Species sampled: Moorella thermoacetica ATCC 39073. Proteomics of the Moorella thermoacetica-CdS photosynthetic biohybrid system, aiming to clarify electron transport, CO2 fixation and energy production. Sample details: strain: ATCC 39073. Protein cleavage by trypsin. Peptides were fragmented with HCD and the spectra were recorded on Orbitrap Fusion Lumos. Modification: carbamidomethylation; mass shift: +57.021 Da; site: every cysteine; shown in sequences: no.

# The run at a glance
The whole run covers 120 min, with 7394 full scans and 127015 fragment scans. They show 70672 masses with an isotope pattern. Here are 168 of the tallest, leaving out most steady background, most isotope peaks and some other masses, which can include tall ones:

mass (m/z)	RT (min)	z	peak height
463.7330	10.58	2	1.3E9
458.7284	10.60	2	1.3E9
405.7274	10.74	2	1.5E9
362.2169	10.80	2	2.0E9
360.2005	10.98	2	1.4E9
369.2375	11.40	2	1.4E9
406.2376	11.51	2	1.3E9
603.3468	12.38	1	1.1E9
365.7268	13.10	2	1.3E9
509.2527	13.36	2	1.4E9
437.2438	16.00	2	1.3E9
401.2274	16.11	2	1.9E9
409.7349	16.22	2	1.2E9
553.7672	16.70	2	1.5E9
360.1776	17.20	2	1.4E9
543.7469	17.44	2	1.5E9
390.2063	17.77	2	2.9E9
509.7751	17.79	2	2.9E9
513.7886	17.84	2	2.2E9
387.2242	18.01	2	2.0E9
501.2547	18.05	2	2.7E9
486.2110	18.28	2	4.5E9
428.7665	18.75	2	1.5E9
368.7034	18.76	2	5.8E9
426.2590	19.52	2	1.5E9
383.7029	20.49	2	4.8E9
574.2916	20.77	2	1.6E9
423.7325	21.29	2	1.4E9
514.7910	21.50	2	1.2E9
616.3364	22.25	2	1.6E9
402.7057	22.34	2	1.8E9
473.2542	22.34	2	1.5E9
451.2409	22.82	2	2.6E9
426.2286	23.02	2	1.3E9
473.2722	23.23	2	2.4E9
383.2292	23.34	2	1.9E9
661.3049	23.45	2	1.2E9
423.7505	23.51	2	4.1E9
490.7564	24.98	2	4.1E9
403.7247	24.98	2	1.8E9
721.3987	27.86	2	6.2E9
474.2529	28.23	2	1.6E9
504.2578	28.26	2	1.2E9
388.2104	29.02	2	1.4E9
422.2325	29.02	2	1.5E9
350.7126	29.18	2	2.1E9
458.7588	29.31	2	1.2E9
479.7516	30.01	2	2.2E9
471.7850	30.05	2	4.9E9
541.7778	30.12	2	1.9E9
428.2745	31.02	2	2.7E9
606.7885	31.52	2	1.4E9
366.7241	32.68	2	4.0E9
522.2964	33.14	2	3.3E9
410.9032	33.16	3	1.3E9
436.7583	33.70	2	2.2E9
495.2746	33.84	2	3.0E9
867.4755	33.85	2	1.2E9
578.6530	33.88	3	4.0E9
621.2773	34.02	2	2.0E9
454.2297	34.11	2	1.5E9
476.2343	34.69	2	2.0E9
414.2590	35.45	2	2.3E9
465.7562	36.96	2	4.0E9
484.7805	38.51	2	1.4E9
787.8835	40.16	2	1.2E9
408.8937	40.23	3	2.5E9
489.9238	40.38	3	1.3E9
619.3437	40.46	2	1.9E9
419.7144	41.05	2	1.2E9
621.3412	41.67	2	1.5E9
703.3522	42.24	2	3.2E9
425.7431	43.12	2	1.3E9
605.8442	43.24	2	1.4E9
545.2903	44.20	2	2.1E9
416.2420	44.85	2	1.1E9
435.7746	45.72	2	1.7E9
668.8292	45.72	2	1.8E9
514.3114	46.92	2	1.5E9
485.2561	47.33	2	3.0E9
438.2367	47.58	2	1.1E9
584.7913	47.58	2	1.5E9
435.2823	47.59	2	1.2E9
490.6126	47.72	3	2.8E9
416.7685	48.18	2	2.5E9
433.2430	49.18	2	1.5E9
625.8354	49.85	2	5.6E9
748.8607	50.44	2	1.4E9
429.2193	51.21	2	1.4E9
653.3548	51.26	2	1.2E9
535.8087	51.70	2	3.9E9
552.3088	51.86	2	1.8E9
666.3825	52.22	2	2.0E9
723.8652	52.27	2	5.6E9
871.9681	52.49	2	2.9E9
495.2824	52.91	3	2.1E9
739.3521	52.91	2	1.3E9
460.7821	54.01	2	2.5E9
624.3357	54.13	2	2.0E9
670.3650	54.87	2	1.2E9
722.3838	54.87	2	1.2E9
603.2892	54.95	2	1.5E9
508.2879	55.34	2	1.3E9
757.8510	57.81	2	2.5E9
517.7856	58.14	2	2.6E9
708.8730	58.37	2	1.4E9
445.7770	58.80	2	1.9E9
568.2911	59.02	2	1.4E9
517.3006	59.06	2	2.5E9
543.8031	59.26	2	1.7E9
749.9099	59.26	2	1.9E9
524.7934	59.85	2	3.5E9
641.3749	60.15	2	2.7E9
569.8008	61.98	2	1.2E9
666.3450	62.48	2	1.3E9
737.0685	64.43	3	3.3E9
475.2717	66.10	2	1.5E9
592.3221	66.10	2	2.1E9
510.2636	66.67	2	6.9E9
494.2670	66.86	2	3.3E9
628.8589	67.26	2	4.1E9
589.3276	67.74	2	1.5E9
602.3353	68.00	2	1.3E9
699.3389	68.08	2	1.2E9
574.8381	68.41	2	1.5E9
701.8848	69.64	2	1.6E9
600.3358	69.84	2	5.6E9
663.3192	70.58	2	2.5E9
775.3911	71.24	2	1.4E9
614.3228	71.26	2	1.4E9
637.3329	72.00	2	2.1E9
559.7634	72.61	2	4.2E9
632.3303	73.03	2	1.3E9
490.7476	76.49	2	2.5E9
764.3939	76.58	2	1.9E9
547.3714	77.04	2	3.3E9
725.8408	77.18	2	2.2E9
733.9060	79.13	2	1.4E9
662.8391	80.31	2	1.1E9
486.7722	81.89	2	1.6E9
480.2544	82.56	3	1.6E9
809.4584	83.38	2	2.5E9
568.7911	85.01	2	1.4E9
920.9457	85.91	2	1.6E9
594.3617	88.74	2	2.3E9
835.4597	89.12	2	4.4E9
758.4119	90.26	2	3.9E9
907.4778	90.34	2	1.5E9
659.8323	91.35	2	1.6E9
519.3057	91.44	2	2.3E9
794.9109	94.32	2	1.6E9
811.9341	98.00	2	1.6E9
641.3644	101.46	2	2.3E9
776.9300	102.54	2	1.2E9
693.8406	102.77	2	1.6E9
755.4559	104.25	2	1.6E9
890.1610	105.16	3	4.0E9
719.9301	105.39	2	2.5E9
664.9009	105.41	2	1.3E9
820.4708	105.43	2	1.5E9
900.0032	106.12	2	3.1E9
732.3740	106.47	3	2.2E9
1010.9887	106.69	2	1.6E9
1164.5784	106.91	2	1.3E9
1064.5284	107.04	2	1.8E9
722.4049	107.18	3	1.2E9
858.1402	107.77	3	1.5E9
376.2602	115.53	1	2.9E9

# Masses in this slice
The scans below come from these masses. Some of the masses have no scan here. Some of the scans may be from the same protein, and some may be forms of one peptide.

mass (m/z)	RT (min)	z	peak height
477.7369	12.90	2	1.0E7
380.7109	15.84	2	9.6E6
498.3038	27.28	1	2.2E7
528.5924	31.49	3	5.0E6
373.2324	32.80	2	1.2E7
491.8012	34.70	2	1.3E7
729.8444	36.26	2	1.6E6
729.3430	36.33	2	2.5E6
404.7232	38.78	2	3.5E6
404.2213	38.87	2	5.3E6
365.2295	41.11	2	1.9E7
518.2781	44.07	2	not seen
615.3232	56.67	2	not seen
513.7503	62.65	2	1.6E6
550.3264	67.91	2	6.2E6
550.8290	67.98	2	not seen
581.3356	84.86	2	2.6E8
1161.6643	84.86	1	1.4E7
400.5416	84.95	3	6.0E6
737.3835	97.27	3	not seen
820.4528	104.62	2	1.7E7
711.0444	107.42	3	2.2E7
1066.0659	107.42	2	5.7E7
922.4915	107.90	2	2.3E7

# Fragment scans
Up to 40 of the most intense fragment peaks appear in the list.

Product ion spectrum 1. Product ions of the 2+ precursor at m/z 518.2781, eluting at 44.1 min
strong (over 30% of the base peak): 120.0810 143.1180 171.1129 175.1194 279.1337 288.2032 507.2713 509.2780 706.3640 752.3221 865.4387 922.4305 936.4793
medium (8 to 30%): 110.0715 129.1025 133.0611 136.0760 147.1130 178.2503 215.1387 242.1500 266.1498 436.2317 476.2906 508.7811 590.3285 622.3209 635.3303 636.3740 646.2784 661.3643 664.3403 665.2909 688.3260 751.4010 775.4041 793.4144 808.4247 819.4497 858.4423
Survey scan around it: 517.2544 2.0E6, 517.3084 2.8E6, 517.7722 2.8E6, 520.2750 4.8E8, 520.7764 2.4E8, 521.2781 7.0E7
Ranking: none found

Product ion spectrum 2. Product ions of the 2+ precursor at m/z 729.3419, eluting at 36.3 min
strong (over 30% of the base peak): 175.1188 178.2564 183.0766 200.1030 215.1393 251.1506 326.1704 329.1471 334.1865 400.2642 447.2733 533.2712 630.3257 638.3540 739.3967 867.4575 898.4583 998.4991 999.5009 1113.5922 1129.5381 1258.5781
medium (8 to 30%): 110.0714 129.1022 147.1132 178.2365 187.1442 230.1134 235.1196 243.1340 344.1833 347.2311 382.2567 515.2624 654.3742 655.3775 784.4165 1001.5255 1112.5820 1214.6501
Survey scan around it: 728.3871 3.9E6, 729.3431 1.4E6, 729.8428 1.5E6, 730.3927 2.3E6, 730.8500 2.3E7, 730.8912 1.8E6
Ranking:
- AQEMMQTYQTVK - confident, 99%
Peak identities: 147.1132 is y1 | 347.2311 is y3 | 638.3540 is y5 | 739.3967 is y6 | 867.4575 is y7 | 998.4991 is y8 | 1129.5381 is y9 | 1258.5781 is y10 | 200.1030 is b2 | 329.1471 is b3 | 129.1022 is y1-18 | 183.0766 is b2-17 | 999.5009 is y8+i

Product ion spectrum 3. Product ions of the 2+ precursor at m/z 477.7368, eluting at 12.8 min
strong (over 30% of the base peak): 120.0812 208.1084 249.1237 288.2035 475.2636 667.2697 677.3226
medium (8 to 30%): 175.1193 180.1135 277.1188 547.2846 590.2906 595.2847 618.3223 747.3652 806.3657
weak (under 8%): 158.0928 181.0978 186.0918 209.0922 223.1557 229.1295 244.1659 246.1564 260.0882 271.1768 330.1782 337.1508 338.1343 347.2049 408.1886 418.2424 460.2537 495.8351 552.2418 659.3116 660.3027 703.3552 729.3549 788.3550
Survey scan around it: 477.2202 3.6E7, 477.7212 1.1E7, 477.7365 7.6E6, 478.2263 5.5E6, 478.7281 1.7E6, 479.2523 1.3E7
Ranking:
- MVYTGDLR - possible, 40%
- another sequence or form - possible, 60%
Peak identities: 175.1193 is y1 | 288.2035 is y2 | 460.2537 is y4 | 552.2418 is b5 | 667.2697 is b6 | 158.0928 is y1-17 | 271.1768 is y2-17
Another precursor seems to contribute: FESDGATAR (2+, m/z 477.22): 246.1564 is y2 | 277.1188 is b2 | 347.2049 is y3 | 418.2424 is y4 | 475.2636 is y5 | 590.2906 is y6 | 677.3226 is y7 | 806.3657 is y8

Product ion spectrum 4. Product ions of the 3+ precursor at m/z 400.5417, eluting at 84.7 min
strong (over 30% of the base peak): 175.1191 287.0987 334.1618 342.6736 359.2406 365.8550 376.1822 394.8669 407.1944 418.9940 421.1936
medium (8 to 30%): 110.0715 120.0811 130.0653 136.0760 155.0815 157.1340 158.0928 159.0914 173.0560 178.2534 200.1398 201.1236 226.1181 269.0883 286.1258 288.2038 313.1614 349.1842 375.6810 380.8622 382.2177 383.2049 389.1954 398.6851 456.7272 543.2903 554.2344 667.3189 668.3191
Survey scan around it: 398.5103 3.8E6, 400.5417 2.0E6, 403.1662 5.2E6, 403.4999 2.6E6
Ranking:
- NLVYALEAIR with a calcium ion in place of two protons (+37.947 Da) (unlocalised) - possible, 40%
- another sequence or form - possible, 60%
Peak identities: 175.1191 is y1 | 288.2038 is y2 | 359.2406 is y3 | 543.2903 is y9(2+) | 158.0928 is y1-17 | 200.1398 is a2 | 394.8669 is p-17(3+) | 136.0760 is imm. Y

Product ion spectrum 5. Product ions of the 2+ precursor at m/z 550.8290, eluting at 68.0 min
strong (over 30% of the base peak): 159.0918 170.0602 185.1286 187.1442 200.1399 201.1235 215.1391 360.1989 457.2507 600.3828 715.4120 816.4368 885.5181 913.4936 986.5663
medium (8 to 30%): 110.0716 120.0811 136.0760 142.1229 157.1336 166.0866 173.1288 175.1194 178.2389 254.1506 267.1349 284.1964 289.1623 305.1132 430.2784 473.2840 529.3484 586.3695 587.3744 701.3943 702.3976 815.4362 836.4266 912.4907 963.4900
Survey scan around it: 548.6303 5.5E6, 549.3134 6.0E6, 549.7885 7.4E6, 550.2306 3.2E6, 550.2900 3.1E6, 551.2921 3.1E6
Ranking:
- ITGIDAVAALR selected as M+1 - confident, 99%
Peak identities: 175.1194 is y1 | 430.2784 is y4 | 529.3484 is y5 | 600.3828 is y6 | 715.4120 is y7 | 885.5181 is y9 | 986.5663 is y10 | 215.1391 is b2 | 254.1506 is b3-18 | 187.1442 is a2

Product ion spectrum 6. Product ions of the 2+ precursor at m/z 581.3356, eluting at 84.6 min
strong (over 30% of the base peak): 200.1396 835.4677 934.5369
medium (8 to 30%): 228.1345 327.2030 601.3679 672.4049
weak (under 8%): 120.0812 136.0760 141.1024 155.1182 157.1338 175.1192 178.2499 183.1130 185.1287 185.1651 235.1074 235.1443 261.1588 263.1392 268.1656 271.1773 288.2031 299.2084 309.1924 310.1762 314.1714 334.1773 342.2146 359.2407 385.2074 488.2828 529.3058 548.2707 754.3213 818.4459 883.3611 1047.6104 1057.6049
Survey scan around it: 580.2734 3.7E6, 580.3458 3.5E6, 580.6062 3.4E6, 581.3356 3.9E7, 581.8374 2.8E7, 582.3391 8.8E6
Ranking:
- NLVYALEAIR - confident, 99%
Peak identities: 175.1192 is y1 | 288.2031 is y2 | 359.2407 is y3 | 488.2828 is y4 | 601.3679 is y5 | 672.4049 is y6 | 835.4677 is y7 | 934.5369 is y8 | 228.1345 is b2 | 327.2030 is b3 | 271.1773 is y2-17 | 342.2146 is y3-17 | 818.4459 is y7-17 | 309.1924 is b3-18 | 310.1762 is b3-17 | 200.1396 is a2 | 299.2084 is a3 | 157.1338 is internal AL-28 | 185.1287 is internal AL | 235.1074 is internal YA | 235.1443 is internal VY-28 | 263.1392 is internal VY | 314.1714 is internal ALE | 334.1773 is internal VYA | 385.2074 is internal ALEA | 136.0760 is imm. Y

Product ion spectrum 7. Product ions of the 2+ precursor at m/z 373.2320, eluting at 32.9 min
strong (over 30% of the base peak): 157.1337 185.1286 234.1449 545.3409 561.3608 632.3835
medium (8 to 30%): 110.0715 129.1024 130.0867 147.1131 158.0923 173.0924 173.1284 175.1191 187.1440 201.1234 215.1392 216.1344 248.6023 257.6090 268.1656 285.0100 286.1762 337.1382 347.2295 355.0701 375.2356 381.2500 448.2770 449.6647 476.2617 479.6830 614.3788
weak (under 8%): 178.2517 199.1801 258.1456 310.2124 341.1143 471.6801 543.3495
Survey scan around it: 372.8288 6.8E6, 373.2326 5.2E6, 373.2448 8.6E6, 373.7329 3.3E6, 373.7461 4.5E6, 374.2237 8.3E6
Ranking:
- LSGLLSR - confident, 99%
Peak identities: 175.1191 is y1 | 375.2356 is y3 | 545.3409 is y5 | 201.1234 is b2 | 258.1456 is b3 | 158.0923 is y1-17 | 173.1284 is a2

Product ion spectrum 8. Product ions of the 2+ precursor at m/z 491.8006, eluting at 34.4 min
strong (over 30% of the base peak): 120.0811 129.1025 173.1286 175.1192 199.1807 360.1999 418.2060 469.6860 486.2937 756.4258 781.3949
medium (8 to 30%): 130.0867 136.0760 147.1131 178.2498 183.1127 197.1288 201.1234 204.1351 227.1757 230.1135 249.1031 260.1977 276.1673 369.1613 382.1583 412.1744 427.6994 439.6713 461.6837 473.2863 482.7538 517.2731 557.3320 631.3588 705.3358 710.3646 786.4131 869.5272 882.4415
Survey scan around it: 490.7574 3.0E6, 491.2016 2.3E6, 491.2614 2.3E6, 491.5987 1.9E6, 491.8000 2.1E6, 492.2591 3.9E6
Ranking: none found

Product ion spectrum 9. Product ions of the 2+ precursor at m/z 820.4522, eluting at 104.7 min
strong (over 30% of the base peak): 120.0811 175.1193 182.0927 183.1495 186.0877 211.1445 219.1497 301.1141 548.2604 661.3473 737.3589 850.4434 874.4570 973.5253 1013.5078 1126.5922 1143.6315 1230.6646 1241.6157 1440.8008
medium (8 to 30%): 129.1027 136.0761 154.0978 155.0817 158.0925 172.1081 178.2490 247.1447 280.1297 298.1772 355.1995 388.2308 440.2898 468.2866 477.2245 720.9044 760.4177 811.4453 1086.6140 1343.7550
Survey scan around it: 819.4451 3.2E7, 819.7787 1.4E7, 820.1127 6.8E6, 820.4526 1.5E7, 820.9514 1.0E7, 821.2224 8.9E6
Ranking:
- QAPLSGLVNVLAGNMR - confident, 99%
Peak identities: 175.1193 is y1 | 477.2245 is y4 | 548.2604 is y5 | 661.3473 is y6 | 760.4177 is y7 | 874.4570 is y8 | 973.5253 is y9 | 1086.6140 is y10 | 1143.6315 is y11 | 1230.6646 is y12 | 1343.7550 is y13 | 1440.8008 is y14 | 720.9044 is y14(2+) | 158.0925 is y1-17 | 182.0927 is b2-18 | 280.1297 is b3-17 | 172.1081 is a2 | 811.4453 is p-18(2+) | 183.1495 is internal PL-28 | 211.1445 is internal PL | 298.1772 is internal PLS | 355.1995 is internal PLSG

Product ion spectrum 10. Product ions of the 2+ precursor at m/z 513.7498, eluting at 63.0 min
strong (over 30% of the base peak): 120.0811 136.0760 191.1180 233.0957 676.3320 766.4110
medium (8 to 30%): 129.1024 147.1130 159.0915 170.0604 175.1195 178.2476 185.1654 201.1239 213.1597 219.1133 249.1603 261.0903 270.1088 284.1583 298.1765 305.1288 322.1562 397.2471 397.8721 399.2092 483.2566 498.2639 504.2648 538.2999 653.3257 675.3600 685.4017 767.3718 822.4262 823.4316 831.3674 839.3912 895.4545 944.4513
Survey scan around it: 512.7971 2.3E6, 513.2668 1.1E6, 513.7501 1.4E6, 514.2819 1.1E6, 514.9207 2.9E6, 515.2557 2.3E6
Ranking:
- MELDLSYR - confident, 99%
Peak identities: 175.1195 is y1 | 538.2999 is y4 | 653.3257 is y5 | 766.4110 is y6 | 895.4545 is y7 | 261.0903 is b2 | 233.0957 is a2 | 136.0760 is imm. Y

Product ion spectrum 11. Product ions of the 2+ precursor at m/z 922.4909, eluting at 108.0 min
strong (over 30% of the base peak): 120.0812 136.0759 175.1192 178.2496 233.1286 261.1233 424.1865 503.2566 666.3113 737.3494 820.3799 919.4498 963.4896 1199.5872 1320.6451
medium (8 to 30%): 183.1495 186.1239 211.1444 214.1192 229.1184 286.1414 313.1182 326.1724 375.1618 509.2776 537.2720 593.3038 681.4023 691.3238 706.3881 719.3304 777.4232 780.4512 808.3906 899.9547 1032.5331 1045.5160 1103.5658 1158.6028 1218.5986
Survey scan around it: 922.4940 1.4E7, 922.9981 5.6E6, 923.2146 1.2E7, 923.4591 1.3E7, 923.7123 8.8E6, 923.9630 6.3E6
Ranking:
- MVGGFQAPLSGLVNVLAGN - possible, 60%
- another sequence or form - possible, 40%
Peak identities: 261.1233 is y3 | 691.3238 is b7 | 1045.5160 is b11 | 1158.6028 is b12 | 120.0812 is imm. F

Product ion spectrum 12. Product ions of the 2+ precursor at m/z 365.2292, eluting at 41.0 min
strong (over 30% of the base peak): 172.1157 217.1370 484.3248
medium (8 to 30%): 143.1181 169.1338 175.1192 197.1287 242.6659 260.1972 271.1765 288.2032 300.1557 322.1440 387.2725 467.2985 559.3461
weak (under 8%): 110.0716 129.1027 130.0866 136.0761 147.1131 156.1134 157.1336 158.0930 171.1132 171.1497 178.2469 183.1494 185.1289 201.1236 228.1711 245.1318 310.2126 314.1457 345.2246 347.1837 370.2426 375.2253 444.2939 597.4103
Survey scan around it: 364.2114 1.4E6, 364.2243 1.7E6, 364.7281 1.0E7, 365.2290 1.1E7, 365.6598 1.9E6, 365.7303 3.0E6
Ranking:
- GIALDIK - possible, 45%
- another sequence or form - possible, 55%
Peak identities: 147.1131 is y1 | 260.1972 is y2 | 375.2253 is y3 | 559.3461 is y5 | 171.1132 is b2 | 129.1027 is y1-18 | 130.0866 is y1-17 | 143.1181 is a2

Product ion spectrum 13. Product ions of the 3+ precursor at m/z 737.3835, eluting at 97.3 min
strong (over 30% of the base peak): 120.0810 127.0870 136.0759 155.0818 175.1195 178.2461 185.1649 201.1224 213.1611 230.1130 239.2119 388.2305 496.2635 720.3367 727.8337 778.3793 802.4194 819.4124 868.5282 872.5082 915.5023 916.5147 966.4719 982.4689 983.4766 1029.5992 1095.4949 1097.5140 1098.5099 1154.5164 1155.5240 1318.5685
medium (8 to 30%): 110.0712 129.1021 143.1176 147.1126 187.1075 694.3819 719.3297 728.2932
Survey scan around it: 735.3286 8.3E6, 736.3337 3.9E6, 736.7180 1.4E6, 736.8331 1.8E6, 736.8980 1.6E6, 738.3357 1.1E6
Ranking: not identified

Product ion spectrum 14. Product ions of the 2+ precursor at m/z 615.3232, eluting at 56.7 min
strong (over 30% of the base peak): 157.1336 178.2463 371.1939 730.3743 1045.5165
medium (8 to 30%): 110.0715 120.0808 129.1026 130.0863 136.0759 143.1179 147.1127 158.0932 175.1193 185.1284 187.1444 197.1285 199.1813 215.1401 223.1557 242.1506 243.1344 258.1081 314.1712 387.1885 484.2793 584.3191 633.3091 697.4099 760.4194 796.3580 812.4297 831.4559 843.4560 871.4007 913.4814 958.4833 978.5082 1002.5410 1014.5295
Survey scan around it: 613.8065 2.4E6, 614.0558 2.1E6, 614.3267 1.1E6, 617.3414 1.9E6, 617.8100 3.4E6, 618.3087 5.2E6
Ranking:
- ALSDLPSREEL - confident, 99%
Peak identities: 730.3743 is y6 | 843.4560 is y7 | 958.4833 is y8 | 1045.5165 is y9 | 185.1284 is b2 | 387.1885 is b4 | 243.1344 is y2-18 | 157.1336 is a2

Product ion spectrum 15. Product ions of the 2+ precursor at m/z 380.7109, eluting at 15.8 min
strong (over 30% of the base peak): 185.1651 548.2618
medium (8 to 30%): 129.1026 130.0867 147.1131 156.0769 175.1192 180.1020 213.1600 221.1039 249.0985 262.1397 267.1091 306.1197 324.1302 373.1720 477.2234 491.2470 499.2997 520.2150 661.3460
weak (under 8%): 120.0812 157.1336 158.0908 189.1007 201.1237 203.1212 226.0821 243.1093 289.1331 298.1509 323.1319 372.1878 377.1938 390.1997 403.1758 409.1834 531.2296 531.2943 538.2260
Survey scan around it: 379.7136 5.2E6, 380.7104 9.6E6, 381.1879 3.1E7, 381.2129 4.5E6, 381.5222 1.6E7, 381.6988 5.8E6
Against scan 9, the neutral mass is about 879.48 Da lighter. Shared peaks include that scan's y1, y4, y5 and y6.
Ranking:
- VLAGNMR - confident, 98%
Peak identities: 175.1192 is y1 | 477.2234 is y4 | 548.2618 is y5 | 661.3460 is y6 | 213.1600 is b2 | 158.0908 is y1-17 | 289.1331 is y2-17 | 403.1758 is y3-17 | 531.2296 is y5-17 | 185.1651 is a2 | 243.1093 is internal AGN

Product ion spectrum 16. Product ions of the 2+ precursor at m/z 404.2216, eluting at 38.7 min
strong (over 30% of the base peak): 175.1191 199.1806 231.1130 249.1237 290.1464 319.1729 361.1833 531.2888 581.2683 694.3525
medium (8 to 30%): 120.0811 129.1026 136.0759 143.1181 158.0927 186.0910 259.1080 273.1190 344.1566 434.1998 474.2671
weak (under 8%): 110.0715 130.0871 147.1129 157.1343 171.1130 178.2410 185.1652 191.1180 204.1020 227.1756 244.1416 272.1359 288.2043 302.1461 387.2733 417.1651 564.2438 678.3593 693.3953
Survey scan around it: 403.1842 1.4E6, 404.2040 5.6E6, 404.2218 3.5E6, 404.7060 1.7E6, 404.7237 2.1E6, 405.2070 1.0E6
Ranking:
- ILFDSGR - confident, 99%
Peak identities: 175.1191 is y1 | 319.1729 is y3 | 434.1998 is y4 | 581.2683 is y5 | 694.3525 is y6 | 227.1756 is b2 | 158.0927 is y1-17 | 302.1461 is y3-17 | 564.2438 is y5-17 | 199.1806 is a2 | 120.0811 is imm. F
Another precursor seems to contribute: EFGLADR (2+, m/z 404.20): 290.1464 is y2 | 361.1833 is y3 | 474.2671 is y4 | 531.2888 is y5 | 678.3593 is y6

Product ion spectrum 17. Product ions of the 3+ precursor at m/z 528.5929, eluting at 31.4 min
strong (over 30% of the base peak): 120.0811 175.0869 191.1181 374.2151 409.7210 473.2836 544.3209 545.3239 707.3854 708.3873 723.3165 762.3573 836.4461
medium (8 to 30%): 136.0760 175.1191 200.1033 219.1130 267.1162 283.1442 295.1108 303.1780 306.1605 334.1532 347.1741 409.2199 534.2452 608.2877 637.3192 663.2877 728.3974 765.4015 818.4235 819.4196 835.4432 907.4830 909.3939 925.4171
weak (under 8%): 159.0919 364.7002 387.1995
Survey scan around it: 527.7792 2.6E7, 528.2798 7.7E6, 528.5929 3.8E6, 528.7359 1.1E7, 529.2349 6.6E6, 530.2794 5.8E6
Ranking:
- YFIEEHHLQPDR - probable, 90%
Peak identities: 175.1191 is y1 | 387.1995 is y3 | 765.4015 is y6 | 637.3192 is y10(2+) | 306.1605 is y5-17(2+) | 283.1442 is a2 | 120.0811 is imm. F | 136.0760 is imm. Y
Another precursor seems to contribute: FAQYAVAGAR (2+, m/z 527.28): 219.1130 is b2 | 303.1780 is y3 | 347.1741 is b3 | 374.2151 is y4 | 473.2836 is y5 | 544.3209 is y6 | 707.3854 is y7 | 835.4432 is y8

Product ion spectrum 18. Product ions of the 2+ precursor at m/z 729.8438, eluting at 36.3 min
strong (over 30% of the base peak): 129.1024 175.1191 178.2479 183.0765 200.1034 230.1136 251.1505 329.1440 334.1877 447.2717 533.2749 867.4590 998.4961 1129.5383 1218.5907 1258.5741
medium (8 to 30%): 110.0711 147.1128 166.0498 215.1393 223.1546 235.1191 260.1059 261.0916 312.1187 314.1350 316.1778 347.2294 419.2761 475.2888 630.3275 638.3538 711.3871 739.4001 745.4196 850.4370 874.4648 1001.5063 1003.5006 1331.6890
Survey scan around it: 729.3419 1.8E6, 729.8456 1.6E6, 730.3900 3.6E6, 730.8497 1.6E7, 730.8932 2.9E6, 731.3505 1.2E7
Ranking:
- AQEMMQTYQTVK selected as M+1 - confident, 99%
Peak identities: 147.1128 is y1 | 347.2294 is y3 | 475.2888 is y4 | 638.3538 is y5 | 739.4001 is y6 | 867.4590 is y7 | 998.4961 is y8 | 1129.5383 is y9 | 1258.5741 is y10 | 200.1034 is b2 | 329.1440 is b3 | 129.1024 is y1-18 | 850.4370 is y7-17 | 183.0765 is b2-17 | 312.1187 is b3-17 | 230.1136 is internal QT | 260.1059 is internal MQ | 261.0916 is internal EM

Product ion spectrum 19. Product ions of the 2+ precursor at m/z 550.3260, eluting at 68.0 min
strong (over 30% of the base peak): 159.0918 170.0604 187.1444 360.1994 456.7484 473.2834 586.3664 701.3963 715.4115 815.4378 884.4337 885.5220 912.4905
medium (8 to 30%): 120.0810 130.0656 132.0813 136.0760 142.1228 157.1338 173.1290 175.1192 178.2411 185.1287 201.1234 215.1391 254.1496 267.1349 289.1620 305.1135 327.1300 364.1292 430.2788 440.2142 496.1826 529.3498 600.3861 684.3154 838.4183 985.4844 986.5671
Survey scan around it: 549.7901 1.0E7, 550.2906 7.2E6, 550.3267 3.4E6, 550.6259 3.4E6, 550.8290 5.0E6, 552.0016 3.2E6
Ranking:
- ITGIDAVAALR - confident, 99%
Peak identities: 175.1192 is y1 | 430.2788 is y4 | 529.3498 is y5 | 600.3861 is y6 | 715.4115 is y7 | 885.5220 is y9 | 986.5671 is y10 | 215.1391 is b2 | 254.1496 is b3-18 | 187.1444 is a2
Another precursor seems to contribute: WPNDLLAGGR (2+, m/z 549.79): 289.1620 is y3 | 360.1994 is y4 | 473.2834 is y5 | 586.3664 is y6 | 701.3963 is y7 | 815.4378 is y8 | 912.4905 is y9

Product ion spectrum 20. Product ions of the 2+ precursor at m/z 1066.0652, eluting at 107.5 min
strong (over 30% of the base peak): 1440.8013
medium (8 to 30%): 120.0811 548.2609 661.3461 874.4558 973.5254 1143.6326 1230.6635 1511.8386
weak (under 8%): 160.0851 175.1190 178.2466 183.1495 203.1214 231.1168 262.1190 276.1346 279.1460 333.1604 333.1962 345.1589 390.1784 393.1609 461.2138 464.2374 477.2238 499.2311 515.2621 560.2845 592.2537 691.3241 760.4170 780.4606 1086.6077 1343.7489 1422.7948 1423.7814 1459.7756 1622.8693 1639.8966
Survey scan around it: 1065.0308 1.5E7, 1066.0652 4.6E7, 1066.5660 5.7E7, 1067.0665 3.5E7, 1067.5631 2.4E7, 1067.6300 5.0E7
Compared with scan 9, the neutral mass is about 491.23 Da heavier. The peaks in common include scan 9's y7, y8, y9, y10, y11, y12, y13 and y14.
Ranking:
- MVGGFQAPLSGLVNVLAGNMR - confident, 99%
Peak identities: 175.1190 is y1 | 477.2238 is y4 | 548.2609 is y5 | 661.3461 is y6 | 760.4170 is y7 | 874.4558 is y8 | 973.5254 is y9 | 1086.6077 is y10 | 1143.6326 is y11 | 1230.6635 is y12 | 1343.7489 is y13 | 1440.8013 is y14 | 1511.8386 is y15 | 1639.8966 is y16 | 231.1168 is b2 | 345.1589 is b4 | 691.3241 is b7 | 1422.7948 is y14-18 | 1423.7814 is y14-17 | 1622.8693 is y16-17 | 203.1214 is a2 | 262.1190 is internal GGF | 276.1346 is internal FQ | 390.1784 is internal GGFQ | 120.0811 is imm. F

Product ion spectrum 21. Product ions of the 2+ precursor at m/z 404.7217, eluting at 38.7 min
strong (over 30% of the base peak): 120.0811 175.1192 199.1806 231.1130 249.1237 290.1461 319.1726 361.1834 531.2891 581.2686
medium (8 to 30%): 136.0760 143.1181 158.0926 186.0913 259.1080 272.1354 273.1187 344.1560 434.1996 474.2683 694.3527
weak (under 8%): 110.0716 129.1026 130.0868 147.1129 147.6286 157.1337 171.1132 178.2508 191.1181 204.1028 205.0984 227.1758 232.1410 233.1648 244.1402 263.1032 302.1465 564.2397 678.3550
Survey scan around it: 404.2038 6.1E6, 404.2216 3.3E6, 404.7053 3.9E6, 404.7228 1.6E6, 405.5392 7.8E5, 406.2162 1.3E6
Ranking:
- ILFDSGR selected as M+1 - confident, 99%
Peak identities: 175.1192 is y1 | 232.1410 is y2 | 319.1726 is y3 | 434.1996 is y4 | 581.2686 is y5 | 694.3527 is y6 | 227.1758 is b2 | 158.0926 is y1-17 | 302.1465 is y3-17 | 564.2397 is y5-17 | 199.1806 is a2 | 120.0811 is imm. F

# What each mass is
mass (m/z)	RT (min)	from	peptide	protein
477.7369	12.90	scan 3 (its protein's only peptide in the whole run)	MVYTGDLR (only a guess)	RNA-metabolising metallo-beta-lactamase (A0A1J5NA43), if the peptide is right (rests on one peptide)
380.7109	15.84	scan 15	VLAGNMR	rplJ
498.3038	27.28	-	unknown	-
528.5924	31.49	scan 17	YFIEEHHLQPDR	OmpA/MotB (Q2RKD9)
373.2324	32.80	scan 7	LSGLLSR	OmpA/MotB (Q2RKD9)
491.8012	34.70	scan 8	unknown	-
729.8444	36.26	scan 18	AQEMMQTYQTVK selected as M+1	OmpA/MotB (Q2RKD9)
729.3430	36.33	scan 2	AQEMMQTYQTVK	OmpA/MotB (Q2RKD9)
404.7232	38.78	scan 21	ILFDSGR selected as M+1	OmpA/MotB (Q2RKD9)
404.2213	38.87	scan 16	ILFDSGR	OmpA/MotB (Q2RKD9)
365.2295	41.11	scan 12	GIALDIK (only a guess)	OmpA/MotB (Q2RKD9), if the peptide is right
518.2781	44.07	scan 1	unknown	-
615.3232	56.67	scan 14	ALSDLPSREEL	rplJ
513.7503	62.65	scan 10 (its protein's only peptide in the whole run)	MELDLSYR	Transport permease protein (Q2RK47) (rests on one peptide)
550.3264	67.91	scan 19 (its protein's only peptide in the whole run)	ITGIDAVAALR	YcfA-like protein (Q2RLQ7) (rests on one peptide)
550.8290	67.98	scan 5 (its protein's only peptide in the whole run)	ITGIDAVAALR selected as M+1	YcfA-like protein (Q2RLQ7) (rests on one peptide)
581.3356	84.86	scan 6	NLVYALEAIR	rplJ
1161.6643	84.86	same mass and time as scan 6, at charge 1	NLVYALEAIR	rplJ
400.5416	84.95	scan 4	NLVYALEAIR and a calcium ion in place of two protons (+37.947 Da), position not fixed by the fragments (only a guess)	rplJ, if the peptide is right
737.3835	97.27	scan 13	unknown	-
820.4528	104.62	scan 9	QAPLSGLVNVLAGNMR	rplJ
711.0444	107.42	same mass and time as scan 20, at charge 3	MVGGFQAPLSGLVNVLAGNMR	rplJ
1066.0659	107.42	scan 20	MVGGFQAPLSGLVNVLAGNMR	rplJ
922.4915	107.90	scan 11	MVGGFQAPLSGLVNVLAGN (uncertain)	rplJ, if the peptide is right

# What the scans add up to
- Scans 2, 7, 16, 17, 18 and 21: 4 peptides of OmpA/MotB (Moth_0782, Q2RKD9). These scans cover residues 92-103, 132-138, 152-158 and 196-207 of its 256 residues. Scan 12 may belong here too.
- Scans 6, 9, 14, 15 and 20: 5 peptides of Large ribosomal subunit protein uL10 (rplJ, Q2RFN7). These scans cover residues 125-135 and 139-169 of its 176 residues. Scans 4 and 11 may belong here too.